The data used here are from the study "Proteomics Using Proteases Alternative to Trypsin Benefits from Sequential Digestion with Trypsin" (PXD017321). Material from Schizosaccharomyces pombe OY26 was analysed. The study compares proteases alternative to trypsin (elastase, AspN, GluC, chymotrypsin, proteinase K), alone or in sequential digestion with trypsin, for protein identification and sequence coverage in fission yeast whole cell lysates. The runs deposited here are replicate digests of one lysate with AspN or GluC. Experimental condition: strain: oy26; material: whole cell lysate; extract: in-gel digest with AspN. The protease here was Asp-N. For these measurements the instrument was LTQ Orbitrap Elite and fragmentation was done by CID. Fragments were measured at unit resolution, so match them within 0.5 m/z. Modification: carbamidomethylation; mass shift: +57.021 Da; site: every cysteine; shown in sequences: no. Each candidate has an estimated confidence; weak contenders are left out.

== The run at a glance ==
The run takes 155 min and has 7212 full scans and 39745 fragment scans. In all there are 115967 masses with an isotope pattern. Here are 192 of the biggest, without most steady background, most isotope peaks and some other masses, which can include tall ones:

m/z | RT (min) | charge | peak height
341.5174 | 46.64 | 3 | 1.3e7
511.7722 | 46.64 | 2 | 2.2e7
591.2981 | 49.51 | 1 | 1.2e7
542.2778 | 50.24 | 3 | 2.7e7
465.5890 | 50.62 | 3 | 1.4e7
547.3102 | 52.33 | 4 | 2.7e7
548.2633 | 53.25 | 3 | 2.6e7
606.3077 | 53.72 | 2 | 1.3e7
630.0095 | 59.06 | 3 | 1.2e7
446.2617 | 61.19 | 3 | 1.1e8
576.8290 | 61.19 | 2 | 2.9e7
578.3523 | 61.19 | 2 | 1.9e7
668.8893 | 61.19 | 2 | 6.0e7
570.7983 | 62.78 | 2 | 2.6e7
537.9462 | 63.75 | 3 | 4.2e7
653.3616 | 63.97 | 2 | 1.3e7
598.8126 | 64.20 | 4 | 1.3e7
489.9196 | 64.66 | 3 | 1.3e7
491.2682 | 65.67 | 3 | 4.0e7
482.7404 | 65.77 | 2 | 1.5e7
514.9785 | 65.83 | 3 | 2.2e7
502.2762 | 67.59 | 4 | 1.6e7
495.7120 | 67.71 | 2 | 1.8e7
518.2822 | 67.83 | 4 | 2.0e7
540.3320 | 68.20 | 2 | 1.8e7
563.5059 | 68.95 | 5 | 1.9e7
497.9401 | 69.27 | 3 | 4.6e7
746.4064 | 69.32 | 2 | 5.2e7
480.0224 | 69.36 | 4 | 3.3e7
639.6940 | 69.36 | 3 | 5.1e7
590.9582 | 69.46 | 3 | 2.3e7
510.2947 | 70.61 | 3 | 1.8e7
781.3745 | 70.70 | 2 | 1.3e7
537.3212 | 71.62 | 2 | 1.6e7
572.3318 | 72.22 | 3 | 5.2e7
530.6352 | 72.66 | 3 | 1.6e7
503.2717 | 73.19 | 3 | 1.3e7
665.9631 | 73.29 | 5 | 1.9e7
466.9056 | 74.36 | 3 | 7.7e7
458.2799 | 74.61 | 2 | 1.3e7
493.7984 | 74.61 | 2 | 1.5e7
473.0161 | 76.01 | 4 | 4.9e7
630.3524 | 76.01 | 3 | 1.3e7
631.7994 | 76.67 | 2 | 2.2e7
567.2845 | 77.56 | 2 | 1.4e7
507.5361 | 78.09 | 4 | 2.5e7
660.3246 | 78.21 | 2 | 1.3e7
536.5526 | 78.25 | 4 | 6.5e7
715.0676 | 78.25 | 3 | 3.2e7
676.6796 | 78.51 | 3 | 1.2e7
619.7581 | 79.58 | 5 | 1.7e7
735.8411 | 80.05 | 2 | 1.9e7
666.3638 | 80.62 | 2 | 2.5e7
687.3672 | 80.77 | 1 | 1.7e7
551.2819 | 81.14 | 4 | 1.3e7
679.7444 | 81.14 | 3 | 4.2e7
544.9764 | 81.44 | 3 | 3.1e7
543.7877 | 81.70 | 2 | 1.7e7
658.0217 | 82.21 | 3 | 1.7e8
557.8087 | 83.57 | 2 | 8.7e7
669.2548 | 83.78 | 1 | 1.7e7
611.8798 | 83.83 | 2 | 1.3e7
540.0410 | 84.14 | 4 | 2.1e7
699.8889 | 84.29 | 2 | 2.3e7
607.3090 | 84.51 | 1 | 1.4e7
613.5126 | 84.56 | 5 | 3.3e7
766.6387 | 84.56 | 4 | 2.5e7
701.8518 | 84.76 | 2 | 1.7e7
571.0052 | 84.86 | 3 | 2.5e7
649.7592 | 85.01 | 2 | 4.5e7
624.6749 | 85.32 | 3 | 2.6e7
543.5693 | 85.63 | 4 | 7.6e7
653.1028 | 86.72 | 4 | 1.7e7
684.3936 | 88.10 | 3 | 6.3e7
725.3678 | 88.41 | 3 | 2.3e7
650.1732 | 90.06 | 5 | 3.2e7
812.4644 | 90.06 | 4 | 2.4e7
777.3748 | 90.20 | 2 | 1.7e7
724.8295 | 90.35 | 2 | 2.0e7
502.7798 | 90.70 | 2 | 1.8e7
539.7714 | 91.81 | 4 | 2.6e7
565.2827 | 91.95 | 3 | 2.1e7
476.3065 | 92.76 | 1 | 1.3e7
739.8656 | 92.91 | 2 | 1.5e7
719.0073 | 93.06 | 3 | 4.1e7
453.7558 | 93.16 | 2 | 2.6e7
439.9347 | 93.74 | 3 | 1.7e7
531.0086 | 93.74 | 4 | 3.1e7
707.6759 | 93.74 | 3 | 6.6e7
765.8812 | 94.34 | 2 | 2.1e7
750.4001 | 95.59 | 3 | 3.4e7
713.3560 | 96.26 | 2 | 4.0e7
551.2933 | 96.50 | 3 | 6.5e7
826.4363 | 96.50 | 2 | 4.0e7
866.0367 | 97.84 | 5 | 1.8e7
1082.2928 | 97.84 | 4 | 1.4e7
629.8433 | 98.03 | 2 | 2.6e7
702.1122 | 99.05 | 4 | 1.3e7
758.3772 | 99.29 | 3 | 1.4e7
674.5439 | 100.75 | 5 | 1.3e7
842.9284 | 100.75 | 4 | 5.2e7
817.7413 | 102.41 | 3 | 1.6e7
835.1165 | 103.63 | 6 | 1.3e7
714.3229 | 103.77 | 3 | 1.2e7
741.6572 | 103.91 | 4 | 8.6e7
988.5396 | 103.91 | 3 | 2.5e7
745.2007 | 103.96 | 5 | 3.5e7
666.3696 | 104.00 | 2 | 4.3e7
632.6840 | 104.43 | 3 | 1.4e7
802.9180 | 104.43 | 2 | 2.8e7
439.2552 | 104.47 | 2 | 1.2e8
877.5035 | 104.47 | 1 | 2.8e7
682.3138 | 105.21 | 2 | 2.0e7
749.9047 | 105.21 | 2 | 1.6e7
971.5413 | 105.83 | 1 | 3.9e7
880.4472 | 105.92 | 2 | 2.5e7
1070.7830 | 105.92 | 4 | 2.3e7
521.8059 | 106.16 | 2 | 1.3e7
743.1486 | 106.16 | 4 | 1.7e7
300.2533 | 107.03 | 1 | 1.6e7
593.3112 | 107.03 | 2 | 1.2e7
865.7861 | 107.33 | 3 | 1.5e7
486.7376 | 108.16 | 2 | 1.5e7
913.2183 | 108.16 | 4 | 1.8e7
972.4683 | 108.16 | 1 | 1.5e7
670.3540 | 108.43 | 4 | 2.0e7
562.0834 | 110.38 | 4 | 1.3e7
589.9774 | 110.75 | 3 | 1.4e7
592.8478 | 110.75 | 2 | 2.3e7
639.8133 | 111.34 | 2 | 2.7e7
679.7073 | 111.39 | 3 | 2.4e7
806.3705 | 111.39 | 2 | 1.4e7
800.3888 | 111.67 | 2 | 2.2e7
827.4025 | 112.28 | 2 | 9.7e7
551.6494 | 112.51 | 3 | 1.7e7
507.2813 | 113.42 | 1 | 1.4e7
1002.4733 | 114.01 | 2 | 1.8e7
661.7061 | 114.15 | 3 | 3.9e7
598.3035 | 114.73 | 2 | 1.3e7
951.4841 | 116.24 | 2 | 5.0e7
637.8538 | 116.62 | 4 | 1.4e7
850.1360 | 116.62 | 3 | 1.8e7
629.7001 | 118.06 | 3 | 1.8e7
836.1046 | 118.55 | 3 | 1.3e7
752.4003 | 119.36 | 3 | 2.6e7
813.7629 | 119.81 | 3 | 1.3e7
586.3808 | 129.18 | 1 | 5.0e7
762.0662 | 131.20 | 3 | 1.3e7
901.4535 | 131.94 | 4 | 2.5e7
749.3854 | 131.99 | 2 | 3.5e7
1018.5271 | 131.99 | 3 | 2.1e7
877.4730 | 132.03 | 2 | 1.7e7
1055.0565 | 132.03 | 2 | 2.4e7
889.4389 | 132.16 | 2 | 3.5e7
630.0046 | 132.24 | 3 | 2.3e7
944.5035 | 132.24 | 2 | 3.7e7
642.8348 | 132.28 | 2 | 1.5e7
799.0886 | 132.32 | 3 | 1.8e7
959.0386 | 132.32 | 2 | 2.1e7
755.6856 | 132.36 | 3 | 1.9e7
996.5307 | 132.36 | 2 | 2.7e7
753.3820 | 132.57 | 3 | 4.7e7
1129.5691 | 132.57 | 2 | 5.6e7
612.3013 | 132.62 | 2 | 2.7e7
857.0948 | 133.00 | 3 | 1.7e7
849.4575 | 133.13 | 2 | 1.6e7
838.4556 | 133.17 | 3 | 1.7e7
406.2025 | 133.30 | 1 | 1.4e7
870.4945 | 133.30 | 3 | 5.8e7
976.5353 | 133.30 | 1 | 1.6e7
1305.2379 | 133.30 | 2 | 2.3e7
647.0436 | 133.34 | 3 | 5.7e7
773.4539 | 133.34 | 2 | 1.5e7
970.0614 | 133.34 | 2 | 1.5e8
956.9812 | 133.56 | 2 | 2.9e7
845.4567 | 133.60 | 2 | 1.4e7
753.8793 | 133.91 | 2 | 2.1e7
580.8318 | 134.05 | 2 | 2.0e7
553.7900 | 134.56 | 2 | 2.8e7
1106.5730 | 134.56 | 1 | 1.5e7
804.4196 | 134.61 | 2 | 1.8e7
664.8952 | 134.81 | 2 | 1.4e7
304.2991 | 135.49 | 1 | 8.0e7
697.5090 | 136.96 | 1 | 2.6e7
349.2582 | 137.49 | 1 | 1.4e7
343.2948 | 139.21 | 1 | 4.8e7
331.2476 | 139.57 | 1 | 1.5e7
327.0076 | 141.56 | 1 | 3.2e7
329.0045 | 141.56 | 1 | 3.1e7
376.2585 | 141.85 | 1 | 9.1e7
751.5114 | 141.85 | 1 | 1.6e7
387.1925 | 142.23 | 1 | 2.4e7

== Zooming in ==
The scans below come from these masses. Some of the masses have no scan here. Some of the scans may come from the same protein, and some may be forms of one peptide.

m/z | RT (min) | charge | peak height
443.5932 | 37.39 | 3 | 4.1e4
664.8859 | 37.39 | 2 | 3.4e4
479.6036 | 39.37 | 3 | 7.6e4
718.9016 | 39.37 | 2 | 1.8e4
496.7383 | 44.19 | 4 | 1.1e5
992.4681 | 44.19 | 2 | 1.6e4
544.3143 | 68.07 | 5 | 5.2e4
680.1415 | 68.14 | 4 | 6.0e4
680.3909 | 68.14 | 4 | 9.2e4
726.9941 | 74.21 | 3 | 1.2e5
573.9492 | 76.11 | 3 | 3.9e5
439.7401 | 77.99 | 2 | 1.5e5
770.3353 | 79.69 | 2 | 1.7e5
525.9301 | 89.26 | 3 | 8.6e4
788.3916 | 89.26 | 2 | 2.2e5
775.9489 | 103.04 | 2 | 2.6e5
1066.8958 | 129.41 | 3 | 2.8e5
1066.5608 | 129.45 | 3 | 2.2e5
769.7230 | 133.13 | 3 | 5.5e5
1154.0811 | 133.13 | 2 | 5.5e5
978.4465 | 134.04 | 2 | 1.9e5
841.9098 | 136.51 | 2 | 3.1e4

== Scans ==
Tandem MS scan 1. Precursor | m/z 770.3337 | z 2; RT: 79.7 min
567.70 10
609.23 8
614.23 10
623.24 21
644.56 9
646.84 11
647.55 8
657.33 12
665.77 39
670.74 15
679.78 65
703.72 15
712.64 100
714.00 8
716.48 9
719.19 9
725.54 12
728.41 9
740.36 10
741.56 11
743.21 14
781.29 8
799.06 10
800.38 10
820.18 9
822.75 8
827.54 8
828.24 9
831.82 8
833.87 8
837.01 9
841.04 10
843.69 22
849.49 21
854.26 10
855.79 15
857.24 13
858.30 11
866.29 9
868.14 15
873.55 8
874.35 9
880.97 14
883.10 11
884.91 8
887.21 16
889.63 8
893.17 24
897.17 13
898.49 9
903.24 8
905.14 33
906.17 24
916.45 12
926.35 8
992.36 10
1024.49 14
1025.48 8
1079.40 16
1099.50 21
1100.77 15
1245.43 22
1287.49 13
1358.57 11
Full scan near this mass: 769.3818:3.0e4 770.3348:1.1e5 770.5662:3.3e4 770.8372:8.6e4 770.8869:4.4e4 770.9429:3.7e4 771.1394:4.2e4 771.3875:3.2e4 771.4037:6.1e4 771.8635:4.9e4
Annotation: y7 (905.14), y8 +S (992.36), y9 +S (1079.40), y12(2+) +TLM (712.64), b8 (893.17), b11 +SHQ (1245.43), b12 +L (1358.57), b12(2+) (679.78), y7+i (906.17)
Suggested sequence: DTLMSSEESHQLY
Conf.: 99%
Lower-ranked matches: none in contention

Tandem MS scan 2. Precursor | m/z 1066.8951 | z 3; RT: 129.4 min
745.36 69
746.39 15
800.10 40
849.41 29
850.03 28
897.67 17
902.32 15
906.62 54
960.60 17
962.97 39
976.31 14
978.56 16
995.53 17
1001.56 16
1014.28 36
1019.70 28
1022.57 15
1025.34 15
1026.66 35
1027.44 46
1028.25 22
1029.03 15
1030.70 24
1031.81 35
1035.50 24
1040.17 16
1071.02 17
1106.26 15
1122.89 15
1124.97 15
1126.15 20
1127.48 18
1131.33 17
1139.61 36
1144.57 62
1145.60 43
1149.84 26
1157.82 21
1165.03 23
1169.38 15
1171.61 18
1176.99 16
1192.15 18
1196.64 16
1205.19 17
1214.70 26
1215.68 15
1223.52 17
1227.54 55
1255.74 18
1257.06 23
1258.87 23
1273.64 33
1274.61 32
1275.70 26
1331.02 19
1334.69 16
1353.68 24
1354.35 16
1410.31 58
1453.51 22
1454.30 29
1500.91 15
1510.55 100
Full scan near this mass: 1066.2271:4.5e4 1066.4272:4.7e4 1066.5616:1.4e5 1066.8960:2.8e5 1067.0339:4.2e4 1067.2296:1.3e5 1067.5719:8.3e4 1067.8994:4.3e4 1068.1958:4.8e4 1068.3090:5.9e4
Annotation: y6 (745.36), y8 +TN (960.60), y10 +SP (1144.57), y11 +E (1273.64), y14(2+) +VLI (800.10), y21(2+) (1205.19), b9 (902.32), b16(2+) (850.03), b17(2+) +L (906.62), b18(2+) +I (962.97), b19(2+) +E (1027.44), b23(2+) (1227.54), b26(2+) +PRI (1410.31), b28(2+) +SI (1510.55), b20(2+) or y19(2+) (1071.02), b25(2+) or b13-18 (1353.68), y6+i (746.39), y10+i (1145.60), y11+i (1274.61)
Suggested sequence: DLAAFEAALRPDTN(+0.98)LVLIESPTNPRISIC isolated at M+1
Conf.: 75%
Lower-ranked matches: DLAAFEAALRPDTNLVLIESPTNPRISIC isolated at M+2 15%; anything else 10%
Either deamidation, or the instrument picked a heavier isotope.

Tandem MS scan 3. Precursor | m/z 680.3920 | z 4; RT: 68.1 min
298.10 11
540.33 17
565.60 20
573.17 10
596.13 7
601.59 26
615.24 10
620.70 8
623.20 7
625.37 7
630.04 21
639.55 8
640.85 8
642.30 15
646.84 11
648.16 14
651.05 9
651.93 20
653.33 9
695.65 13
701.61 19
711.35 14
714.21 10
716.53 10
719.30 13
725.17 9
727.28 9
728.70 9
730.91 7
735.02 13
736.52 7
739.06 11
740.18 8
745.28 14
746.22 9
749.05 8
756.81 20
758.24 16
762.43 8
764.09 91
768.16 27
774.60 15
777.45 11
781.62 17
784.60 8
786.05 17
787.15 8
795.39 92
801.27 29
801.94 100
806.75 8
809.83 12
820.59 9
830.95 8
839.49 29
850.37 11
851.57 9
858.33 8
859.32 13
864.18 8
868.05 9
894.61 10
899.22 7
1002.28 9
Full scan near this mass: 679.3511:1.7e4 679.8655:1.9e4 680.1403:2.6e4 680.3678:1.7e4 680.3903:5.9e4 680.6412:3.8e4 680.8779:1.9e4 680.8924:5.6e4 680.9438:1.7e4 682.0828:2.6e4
Annotation: y12(2+) (625.37), y15(2+) +PEL (795.39), y16(2+) +K (859.32), y17(2+) +A (894.61), y18(3+) +K (639.55), y19(2+) +S (1002.28), y22(3+) +SAK (764.09), y23(3+) +L (801.94), b11(2+) (565.60), b3-18 (298.10), b14(2+) or y21(3+) (735.02), b22(3+) or y15-18(2+) (786.05)
Suggested sequence: DSILSAKSKAKPELLRTLTSKSSSAV isolated at M+1
Conf.: 99%
Lower-ranked matches: none in contention

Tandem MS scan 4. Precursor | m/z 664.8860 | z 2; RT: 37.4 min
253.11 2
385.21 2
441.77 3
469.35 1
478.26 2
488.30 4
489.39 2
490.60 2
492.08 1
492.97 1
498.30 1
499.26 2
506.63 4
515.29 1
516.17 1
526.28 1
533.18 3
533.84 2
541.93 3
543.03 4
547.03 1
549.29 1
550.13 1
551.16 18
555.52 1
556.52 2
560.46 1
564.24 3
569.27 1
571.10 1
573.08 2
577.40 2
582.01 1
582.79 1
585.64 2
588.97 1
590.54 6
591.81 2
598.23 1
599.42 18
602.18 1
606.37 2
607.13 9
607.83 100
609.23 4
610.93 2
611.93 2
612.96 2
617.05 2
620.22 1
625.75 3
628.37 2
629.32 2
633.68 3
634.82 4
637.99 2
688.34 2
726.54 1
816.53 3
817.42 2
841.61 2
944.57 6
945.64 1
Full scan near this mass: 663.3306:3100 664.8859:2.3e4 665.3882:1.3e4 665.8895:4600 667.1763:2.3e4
Annotation: y4 (488.30), y6 +AE (688.34), y7 +K (816.53), y8 +K (944.57), y9(2+) +R (551.16), y10(2+) +L (607.83), b7 (841.61), b10(2+) or y5-18 (599.42), y4+i (489.39), y7+i (817.42), y8+i (945.64)
Suggested sequence: DLRKKAEREAL
Conf.: 99%
Lower-ranked matches: none in contention

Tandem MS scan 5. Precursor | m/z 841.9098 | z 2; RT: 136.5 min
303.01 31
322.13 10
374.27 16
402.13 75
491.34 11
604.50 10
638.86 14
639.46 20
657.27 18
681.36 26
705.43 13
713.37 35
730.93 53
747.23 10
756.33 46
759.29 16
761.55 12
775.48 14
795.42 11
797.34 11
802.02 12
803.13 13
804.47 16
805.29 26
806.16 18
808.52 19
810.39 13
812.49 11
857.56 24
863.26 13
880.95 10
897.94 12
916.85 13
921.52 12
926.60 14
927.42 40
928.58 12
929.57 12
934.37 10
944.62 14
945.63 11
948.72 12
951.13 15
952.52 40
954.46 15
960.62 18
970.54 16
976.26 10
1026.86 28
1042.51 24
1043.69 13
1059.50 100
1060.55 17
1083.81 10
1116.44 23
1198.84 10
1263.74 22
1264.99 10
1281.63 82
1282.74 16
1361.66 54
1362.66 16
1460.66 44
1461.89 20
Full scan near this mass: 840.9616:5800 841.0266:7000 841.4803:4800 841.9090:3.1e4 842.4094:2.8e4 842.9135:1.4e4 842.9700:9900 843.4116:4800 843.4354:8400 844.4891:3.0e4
Annotation: y3 +VGF (322.13), y6 +NNY (713.37), y8 +TL (927.42), y12 (1281.63), b2 +(+42.01)-ME (303.01), b3 +V (402.13), b6 +PSA (657.27), b7 +V (756.33), b9 +TL (970.54), b12 +NNY (1361.66), b13 +V (1460.66), b9-18 (952.52), a3 (374.27), y8+i (928.58), y12+i (1282.74)
Suggested sequence: (+42.01)-MEVPSAVTLNNYVGF
Conf.: 99%
Lower-ranked matches: none in contention

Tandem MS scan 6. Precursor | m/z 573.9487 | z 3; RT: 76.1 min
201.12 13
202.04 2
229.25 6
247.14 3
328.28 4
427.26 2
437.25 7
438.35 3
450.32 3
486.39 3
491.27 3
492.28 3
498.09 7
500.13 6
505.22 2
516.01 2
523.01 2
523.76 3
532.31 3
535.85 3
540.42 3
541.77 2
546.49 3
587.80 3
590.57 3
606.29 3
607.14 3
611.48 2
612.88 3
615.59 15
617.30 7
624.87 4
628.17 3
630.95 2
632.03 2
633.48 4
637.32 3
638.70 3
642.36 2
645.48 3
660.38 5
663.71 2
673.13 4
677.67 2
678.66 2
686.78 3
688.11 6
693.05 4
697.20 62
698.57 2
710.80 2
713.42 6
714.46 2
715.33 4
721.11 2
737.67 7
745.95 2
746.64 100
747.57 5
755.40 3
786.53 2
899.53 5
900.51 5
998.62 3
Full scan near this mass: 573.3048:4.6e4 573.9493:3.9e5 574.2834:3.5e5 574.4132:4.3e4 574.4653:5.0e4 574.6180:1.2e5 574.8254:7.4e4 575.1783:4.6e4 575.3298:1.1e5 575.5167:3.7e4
Annotation: y4 (437.25), y6 +YL (713.42), y11(2+) (615.59), y12(2+) +Y (697.20), y13(2+) +V (746.64), b2 +DI (229.25), b3 +V (328.28), b4 +Y (491.27), a2 (201.12)
Suggested sequence: DIVYESATKYLSGHH
Conf.: 90%
Lower-ranked matches: none in contention

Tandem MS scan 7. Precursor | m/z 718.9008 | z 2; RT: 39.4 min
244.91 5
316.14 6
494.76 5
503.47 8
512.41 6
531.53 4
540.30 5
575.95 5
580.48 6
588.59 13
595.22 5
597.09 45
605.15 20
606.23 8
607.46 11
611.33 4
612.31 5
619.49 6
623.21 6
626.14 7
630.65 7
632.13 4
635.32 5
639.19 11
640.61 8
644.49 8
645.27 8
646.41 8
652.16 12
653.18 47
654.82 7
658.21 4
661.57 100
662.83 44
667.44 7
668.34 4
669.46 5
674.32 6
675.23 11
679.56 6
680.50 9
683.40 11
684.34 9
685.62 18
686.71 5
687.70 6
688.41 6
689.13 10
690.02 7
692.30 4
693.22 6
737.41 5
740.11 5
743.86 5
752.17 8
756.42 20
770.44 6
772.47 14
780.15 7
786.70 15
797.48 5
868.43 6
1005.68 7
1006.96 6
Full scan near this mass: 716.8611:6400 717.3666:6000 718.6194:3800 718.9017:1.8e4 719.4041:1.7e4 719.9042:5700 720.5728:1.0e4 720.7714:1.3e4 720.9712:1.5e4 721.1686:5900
Annotation: y5 (685.62), y11(2+) (661.57), b3 +DEA (316.14), b6 +VHA (623.21), b7 +E (752.17), b11(2+) (653.18), y4-17 (540.30), y5-18 (667.44), y6-17 (797.48), y8-17 (1005.68), b6-18 (605.15), y10(2+) or b10(2+) (597.09), b6-18+i (606.23), y5-18+i (668.34), y5+i (686.71)
Suggested sequence: DEAVHAEKRRLL
Conf.: 99%
Lower-ranked matches: none in contention

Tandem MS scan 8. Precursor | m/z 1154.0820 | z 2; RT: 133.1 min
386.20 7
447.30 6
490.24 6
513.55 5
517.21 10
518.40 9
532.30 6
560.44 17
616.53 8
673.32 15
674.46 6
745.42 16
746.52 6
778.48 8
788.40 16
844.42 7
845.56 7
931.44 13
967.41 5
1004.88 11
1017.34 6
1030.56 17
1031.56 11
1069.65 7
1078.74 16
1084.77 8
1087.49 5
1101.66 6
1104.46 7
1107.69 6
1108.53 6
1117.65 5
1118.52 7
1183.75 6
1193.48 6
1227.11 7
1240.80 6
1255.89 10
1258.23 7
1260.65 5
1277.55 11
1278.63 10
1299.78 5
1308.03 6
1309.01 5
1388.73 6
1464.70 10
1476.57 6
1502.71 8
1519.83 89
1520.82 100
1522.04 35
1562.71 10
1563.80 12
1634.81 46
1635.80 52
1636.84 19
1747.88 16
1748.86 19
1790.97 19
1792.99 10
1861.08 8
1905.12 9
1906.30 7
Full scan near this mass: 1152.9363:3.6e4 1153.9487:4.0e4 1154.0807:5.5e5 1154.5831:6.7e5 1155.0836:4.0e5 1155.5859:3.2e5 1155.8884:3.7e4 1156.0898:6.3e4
Annotation: y4 (517.21), y5 +V (616.53), y6 +E (745.42), y7 +V (844.42), y8 +W (1030.56), y9 +Y (1193.48), y12 +PDN (1519.83), y13 +D (1634.81), y14 +L (1747.88), y15 +L (1861.08), y15(2+) (931.44), y16(2+) +F (1004.88), b4 (447.30), b5 +L (560.44), b6 +L (673.32), b7 +D (788.40), b11 (1277.55), b13 +WV (1562.71), b15 +EV (1790.97), y3-18 (386.20), y12-17 (1502.71), b11-17 (1260.65), a5 (532.30), b6+i (674.46), y6+i (746.52), y8+i (1031.56), b11+i (1278.63), y12+i (1520.82), b13+i (1563.80), y13+i (1635.80), y14+i (1748.86)
Suggested sequence: DIAFLLDPDNYWVEVIEQK
Conf.: 99%
Lower-ranked matches: none in contention

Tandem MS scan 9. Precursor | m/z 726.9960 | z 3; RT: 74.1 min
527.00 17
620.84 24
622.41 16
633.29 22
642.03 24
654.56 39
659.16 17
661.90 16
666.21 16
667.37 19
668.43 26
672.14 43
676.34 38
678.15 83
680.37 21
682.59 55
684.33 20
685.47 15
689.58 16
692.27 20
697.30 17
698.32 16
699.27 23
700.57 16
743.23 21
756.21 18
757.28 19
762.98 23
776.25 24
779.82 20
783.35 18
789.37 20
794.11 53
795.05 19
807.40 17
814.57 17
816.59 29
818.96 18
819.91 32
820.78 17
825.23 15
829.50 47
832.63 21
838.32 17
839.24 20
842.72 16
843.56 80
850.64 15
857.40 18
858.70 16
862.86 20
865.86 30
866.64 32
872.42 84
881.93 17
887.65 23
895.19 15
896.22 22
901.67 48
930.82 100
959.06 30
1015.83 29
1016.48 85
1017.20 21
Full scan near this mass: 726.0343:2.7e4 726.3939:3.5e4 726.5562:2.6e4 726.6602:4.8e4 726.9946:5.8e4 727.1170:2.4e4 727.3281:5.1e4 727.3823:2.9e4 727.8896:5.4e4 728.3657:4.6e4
Annotation: y6 (684.33), y7 +V (783.35), b7 (838.32), b9(2+) +VD (527.00), b11(2+) +TE (642.03), b14(2+) +LVH (816.59), b15(2+) +V (865.86), b16(2+) +E (930.82), b17(2+) +G (959.06)
Suggested sequence: PSDCKYSVDTELVHVEGNE isolated at M+1
Conf.: 99%
Lower-ranked matches: none in contention

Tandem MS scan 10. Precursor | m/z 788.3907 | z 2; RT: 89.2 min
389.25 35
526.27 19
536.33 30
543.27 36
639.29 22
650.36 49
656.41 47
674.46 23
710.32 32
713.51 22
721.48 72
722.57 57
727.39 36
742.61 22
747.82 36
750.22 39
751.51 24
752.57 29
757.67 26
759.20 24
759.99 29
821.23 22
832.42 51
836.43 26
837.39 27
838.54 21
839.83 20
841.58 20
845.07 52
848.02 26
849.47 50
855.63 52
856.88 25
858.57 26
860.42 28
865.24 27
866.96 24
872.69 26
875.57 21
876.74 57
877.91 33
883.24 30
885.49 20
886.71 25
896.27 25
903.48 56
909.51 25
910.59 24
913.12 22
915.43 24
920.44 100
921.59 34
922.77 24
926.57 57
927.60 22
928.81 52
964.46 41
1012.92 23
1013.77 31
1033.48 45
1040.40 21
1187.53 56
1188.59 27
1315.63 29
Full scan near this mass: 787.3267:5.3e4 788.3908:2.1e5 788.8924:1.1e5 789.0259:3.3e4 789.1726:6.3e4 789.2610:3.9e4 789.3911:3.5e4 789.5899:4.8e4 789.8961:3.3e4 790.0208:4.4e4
Annotation: y3 +KQN (389.25), y4 +F (536.33), y5 +N (650.36), y6 +A (721.48), y7 +Q (849.47), y8 +A (920.44), y9 +L (1033.48), y12(2+) +ENA (674.46), b5 (543.27), b6 +L (656.41), b7 +A (727.39), b9 +QA (926.57), b10 +N (1040.40), b11 +F (1187.53), b12 +K (1315.63), b5-17 (526.27), b6-17 (639.29), b8-18 (837.39), b9-17 (909.51), y8+i (921.59), b9+i (927.60), b11+i (1188.59)
Suggested sequence: DLENALAQANFKQN
Conf.: 99%
Lower-ranked matches: none in contention

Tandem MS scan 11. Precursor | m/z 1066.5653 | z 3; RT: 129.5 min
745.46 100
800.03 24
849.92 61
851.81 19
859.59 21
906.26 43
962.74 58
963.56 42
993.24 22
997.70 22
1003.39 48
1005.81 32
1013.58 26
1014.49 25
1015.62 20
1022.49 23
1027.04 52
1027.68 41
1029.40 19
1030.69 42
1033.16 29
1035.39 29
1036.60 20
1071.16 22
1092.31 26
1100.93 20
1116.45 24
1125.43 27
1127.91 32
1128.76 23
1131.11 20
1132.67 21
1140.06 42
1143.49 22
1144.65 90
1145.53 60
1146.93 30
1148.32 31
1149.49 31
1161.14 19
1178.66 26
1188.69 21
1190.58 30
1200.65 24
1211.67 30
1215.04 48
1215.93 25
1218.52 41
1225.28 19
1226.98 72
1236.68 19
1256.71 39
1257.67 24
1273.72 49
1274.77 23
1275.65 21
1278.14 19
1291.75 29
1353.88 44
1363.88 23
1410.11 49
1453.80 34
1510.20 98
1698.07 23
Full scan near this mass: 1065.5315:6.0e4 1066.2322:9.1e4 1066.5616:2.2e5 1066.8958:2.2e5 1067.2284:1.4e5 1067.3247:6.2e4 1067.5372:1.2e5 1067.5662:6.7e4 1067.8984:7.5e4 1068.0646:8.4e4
Annotation: y6 (745.46), y7 +N (859.59), y10 +SPT (1144.65), y11 +E (1273.72), y20(2+) (1148.32), b16 (1698.07), b16(2+) (849.92), b17(2+) +L (906.26), b18(2+) +I (962.74), b19(2+) +E (1027.04), b23(2+) (1226.98), b26(2+) +PRI (1410.11), b28(2+) +SI (1510.20), y14(2+) or b15(2+) (800.03), y10+i (1145.53), y11+i (1274.77)
Suggested sequence: DLAAFEAALRPDTNLVLIESPTNPRISIC isolated at M+1
Conf.: 80%
Lower-ranked matches: DLAAFEAALRPDTN(+0.98)LVLIESPTNPRISIC 10%
Either deamidation, or the instrument picked a heavier isotope.

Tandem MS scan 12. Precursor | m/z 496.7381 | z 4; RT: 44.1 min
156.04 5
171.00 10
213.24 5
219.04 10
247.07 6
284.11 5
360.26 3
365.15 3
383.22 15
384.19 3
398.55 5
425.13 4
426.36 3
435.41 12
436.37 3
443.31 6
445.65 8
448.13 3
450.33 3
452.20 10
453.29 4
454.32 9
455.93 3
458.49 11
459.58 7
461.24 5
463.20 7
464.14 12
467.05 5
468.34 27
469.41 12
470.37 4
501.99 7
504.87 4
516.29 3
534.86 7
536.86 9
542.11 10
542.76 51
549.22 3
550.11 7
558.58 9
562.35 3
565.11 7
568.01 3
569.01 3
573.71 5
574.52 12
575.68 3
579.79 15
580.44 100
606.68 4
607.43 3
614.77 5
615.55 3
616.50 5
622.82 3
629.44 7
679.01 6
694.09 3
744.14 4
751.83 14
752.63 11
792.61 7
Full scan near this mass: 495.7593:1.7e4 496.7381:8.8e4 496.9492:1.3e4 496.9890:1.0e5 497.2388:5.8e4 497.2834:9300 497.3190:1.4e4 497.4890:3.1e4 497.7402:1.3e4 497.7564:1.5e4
Annotation: y1 +H (156.04), y2 +G (213.24), y3 +A (284.11), y4 +V (383.22), y9(2+) (454.32), y14(3+) (542.76), y15(3+) +I (580.44), b2 +DM (247.07), b3 +I (360.26), b5 +LR (629.44), b12(2+) (751.83), y5-18 (464.14), a2 (219.04), y4+i (384.19)
Suggested sequence: DMILRCCKSNSHVVAGH
Conf.: 99%
Lower-ranked matches: none in contention

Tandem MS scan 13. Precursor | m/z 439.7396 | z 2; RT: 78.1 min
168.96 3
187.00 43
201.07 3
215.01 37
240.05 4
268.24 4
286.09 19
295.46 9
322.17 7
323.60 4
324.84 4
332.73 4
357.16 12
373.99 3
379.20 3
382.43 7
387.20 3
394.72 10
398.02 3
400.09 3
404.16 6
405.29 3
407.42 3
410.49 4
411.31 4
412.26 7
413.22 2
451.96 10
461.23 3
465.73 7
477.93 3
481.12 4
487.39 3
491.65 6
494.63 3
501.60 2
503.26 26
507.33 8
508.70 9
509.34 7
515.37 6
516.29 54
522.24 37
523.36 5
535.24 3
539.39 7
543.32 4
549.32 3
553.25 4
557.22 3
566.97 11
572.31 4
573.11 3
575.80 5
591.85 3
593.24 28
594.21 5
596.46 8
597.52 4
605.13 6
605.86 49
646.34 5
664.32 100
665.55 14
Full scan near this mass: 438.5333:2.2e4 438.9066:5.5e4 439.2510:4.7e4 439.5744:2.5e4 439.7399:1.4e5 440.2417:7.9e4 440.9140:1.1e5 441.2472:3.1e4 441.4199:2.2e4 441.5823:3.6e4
Annotation: y4 (522.24), y5 +A (593.24), y6 +A (664.32), b2 +DV (215.01), b3 +A (286.09), b4 +A (357.16), y6-18 (646.34), a2 (187.00), y4+i (523.36), y5+i (594.21)
Suggested sequence: DVAASRFL
Conf.: 85%
Lower-ranked matches: DVAASIFR 5%
The fragments do not clearly separate these candidates.

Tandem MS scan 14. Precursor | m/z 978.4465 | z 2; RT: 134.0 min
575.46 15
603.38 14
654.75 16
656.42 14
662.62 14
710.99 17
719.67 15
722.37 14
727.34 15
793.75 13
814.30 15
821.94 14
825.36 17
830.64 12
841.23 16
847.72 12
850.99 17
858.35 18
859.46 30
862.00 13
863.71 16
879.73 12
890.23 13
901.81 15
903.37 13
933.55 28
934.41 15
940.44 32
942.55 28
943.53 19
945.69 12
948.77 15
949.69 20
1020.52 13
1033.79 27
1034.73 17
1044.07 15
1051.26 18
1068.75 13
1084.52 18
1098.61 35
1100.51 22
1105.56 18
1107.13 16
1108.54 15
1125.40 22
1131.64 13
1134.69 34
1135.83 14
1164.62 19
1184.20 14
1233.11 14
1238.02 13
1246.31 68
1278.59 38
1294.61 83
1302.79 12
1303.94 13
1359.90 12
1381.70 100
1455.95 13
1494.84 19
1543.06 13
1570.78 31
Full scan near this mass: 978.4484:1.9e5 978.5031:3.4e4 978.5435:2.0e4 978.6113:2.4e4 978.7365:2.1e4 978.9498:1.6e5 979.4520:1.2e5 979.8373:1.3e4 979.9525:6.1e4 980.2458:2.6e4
Annotation: y7 (825.36), y9 +LC (1098.61), y11 +PV (1294.61), y12 +S (1381.70), y13 +L (1494.84), b5 (575.46), b8 +SPV (858.35), b10 +LC (1131.64), b14 (1570.78)
Suggested sequence: DNTMLSPVLCNPLDFGY
Conf.: 99%
Lower-ranked matches: none in contention

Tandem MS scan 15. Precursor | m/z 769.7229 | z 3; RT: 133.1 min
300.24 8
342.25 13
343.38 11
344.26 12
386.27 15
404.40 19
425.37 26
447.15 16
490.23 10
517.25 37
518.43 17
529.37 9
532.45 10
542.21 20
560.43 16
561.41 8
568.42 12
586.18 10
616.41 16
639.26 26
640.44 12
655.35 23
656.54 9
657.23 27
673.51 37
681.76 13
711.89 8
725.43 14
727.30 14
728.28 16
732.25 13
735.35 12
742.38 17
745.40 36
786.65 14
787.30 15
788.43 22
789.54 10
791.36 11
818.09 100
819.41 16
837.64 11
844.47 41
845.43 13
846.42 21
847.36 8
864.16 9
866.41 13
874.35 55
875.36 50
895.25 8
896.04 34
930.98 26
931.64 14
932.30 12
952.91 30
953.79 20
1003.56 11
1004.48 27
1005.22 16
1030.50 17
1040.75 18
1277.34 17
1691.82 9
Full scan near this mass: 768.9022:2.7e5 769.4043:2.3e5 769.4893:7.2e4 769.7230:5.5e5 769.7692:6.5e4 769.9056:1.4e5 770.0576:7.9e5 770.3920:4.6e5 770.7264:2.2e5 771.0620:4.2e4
Same neutral mass as scan 8, at another charge and at about the same time. Recurring here: that scan's b7, y4, y5, y6, y7, y8, y15(2+) and y16(2+).
Annotation: y4 (517.25), y5 +V (616.41), y6 +E (745.40), y7 +V (844.47), y8 +W (1030.50), y11(2+) +DNY (711.89), y13(2+) +DP (818.09), y14(2+) +L (874.35), y15(2+) +L (930.98), y16(2+) +F (1004.48), b3 +DIA (300.24), b4 +F (447.15), b5 +L (560.43), b6 +L (673.51), b7 +D (788.43), b11(2+) (639.26), b12(2+) +W (732.25), b14 +VE (1691.82), b14(2+) (846.42), b15(2+) +V (896.04), b5-18 (542.21), b6-18 (655.35), b14-18(2+) (837.64), y4+i (518.43), b6-18+i (656.54), b7+i (789.54), y7+i (845.43)
Suggested sequence: DIAFLLDPDNYWVEVIEQK
Conf.: 99%
Lower-ranked matches: none in contention

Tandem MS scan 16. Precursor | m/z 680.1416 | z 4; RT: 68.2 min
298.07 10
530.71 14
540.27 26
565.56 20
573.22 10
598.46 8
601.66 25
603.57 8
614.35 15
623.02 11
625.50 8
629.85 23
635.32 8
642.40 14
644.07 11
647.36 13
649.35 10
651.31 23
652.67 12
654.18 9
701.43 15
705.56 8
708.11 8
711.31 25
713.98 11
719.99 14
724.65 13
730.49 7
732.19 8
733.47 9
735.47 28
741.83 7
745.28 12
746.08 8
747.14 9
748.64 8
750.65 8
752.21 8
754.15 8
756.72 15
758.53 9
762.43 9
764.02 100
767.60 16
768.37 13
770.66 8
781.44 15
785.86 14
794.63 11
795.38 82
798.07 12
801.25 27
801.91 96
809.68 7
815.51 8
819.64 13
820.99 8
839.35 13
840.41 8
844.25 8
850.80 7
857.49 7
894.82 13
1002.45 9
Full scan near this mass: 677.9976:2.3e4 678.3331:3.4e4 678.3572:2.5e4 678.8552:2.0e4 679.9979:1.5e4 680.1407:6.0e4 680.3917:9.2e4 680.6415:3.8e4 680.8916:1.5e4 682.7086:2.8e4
Annotation: y12(2+) (625.50), y15(2+) +PEL (795.38), y17(2+) +AK (894.82), y19(2+) +SK (1002.45), y22(3+) +SAK (764.02), y23(3+) +L (801.91), b11(2+) (565.56), y7-18 (647.36), b3-18 (298.07)
Suggested sequence: DSILSAKSKAKPELLRTLTSKSSSAV
Conf.: 95%
Lower-ranked matches: none in contention

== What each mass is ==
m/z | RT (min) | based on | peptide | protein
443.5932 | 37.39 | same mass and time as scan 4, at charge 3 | DLRKKAEREAL | ino80
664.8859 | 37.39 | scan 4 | DLRKKAEREAL | ino80
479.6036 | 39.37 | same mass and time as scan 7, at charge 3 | DEAVHAEKRRLL | ino80
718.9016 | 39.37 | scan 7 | DEAVHAEKRRLL | ino80
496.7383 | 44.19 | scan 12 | DMILRCCKSNSHVVAGH | str3
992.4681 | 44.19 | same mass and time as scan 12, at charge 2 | DMILRCCKSNSHVVAGH | str3
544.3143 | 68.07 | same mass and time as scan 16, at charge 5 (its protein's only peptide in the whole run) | DSILSAKSKAKPELLRTLTSKSSSAV | osm1 (rests on one peptide)
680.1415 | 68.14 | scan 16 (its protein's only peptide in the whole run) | DSILSAKSKAKPELLRTLTSKSSSAV | osm1 (rests on one peptide)
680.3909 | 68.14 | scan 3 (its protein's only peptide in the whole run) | DSILSAKSKAKPELLRTLTSKSSSAV isolated at M+1 | osm1 (rests on one peptide)
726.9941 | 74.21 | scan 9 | PSDCKYSVDTELVHVEGNE isolated at M+1 | str3
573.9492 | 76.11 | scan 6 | DIVYESATKYLSGHH | str3
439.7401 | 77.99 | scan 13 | DVAASRFL | -
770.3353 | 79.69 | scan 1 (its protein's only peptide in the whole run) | DTLMSSEESHQLY | rix1 (rests on one peptide)
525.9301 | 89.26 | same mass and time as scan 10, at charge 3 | DLENALAQANFKQN | str3
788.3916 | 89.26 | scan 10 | DLENALAQANFKQN | str3
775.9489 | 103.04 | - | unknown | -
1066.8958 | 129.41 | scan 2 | DLAAFEAALRPDTN(+0.98)LVLIESPTNPRISIC isolated at M+1 (uncertain) | str3
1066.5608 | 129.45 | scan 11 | DLAAFEAALRPDTNLVLIESPTNPRISIC isolated at M+1 (uncertain) | str3
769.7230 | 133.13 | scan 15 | DIAFLLDPDNYWVEVIEQK | glo1
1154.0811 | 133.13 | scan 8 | DIAFLLDPDNYWVEVIEQK | glo1
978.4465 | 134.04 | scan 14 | DNTMLSPVLCNPLDFGY | str3
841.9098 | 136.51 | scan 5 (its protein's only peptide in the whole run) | (+42.01)-MEVPSAVTLNNYVGF | spn2 (rests on one peptide)

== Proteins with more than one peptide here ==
- Scans 2, 6, 9, 10, 11, 12 and 14: 6 peptides of Cystathionine beta-lyase (str3, O94350). These scans cover residues 2-20, 84-100, 128-156, 177-208 and 377-390 of its 390 residues.
- Scans 4 and 7: 2 peptides of Chromatin-remodeling ATPase INO80 (ino80, O14148). These scans cover residues 341-352 and 702-712 of its 1604 residues.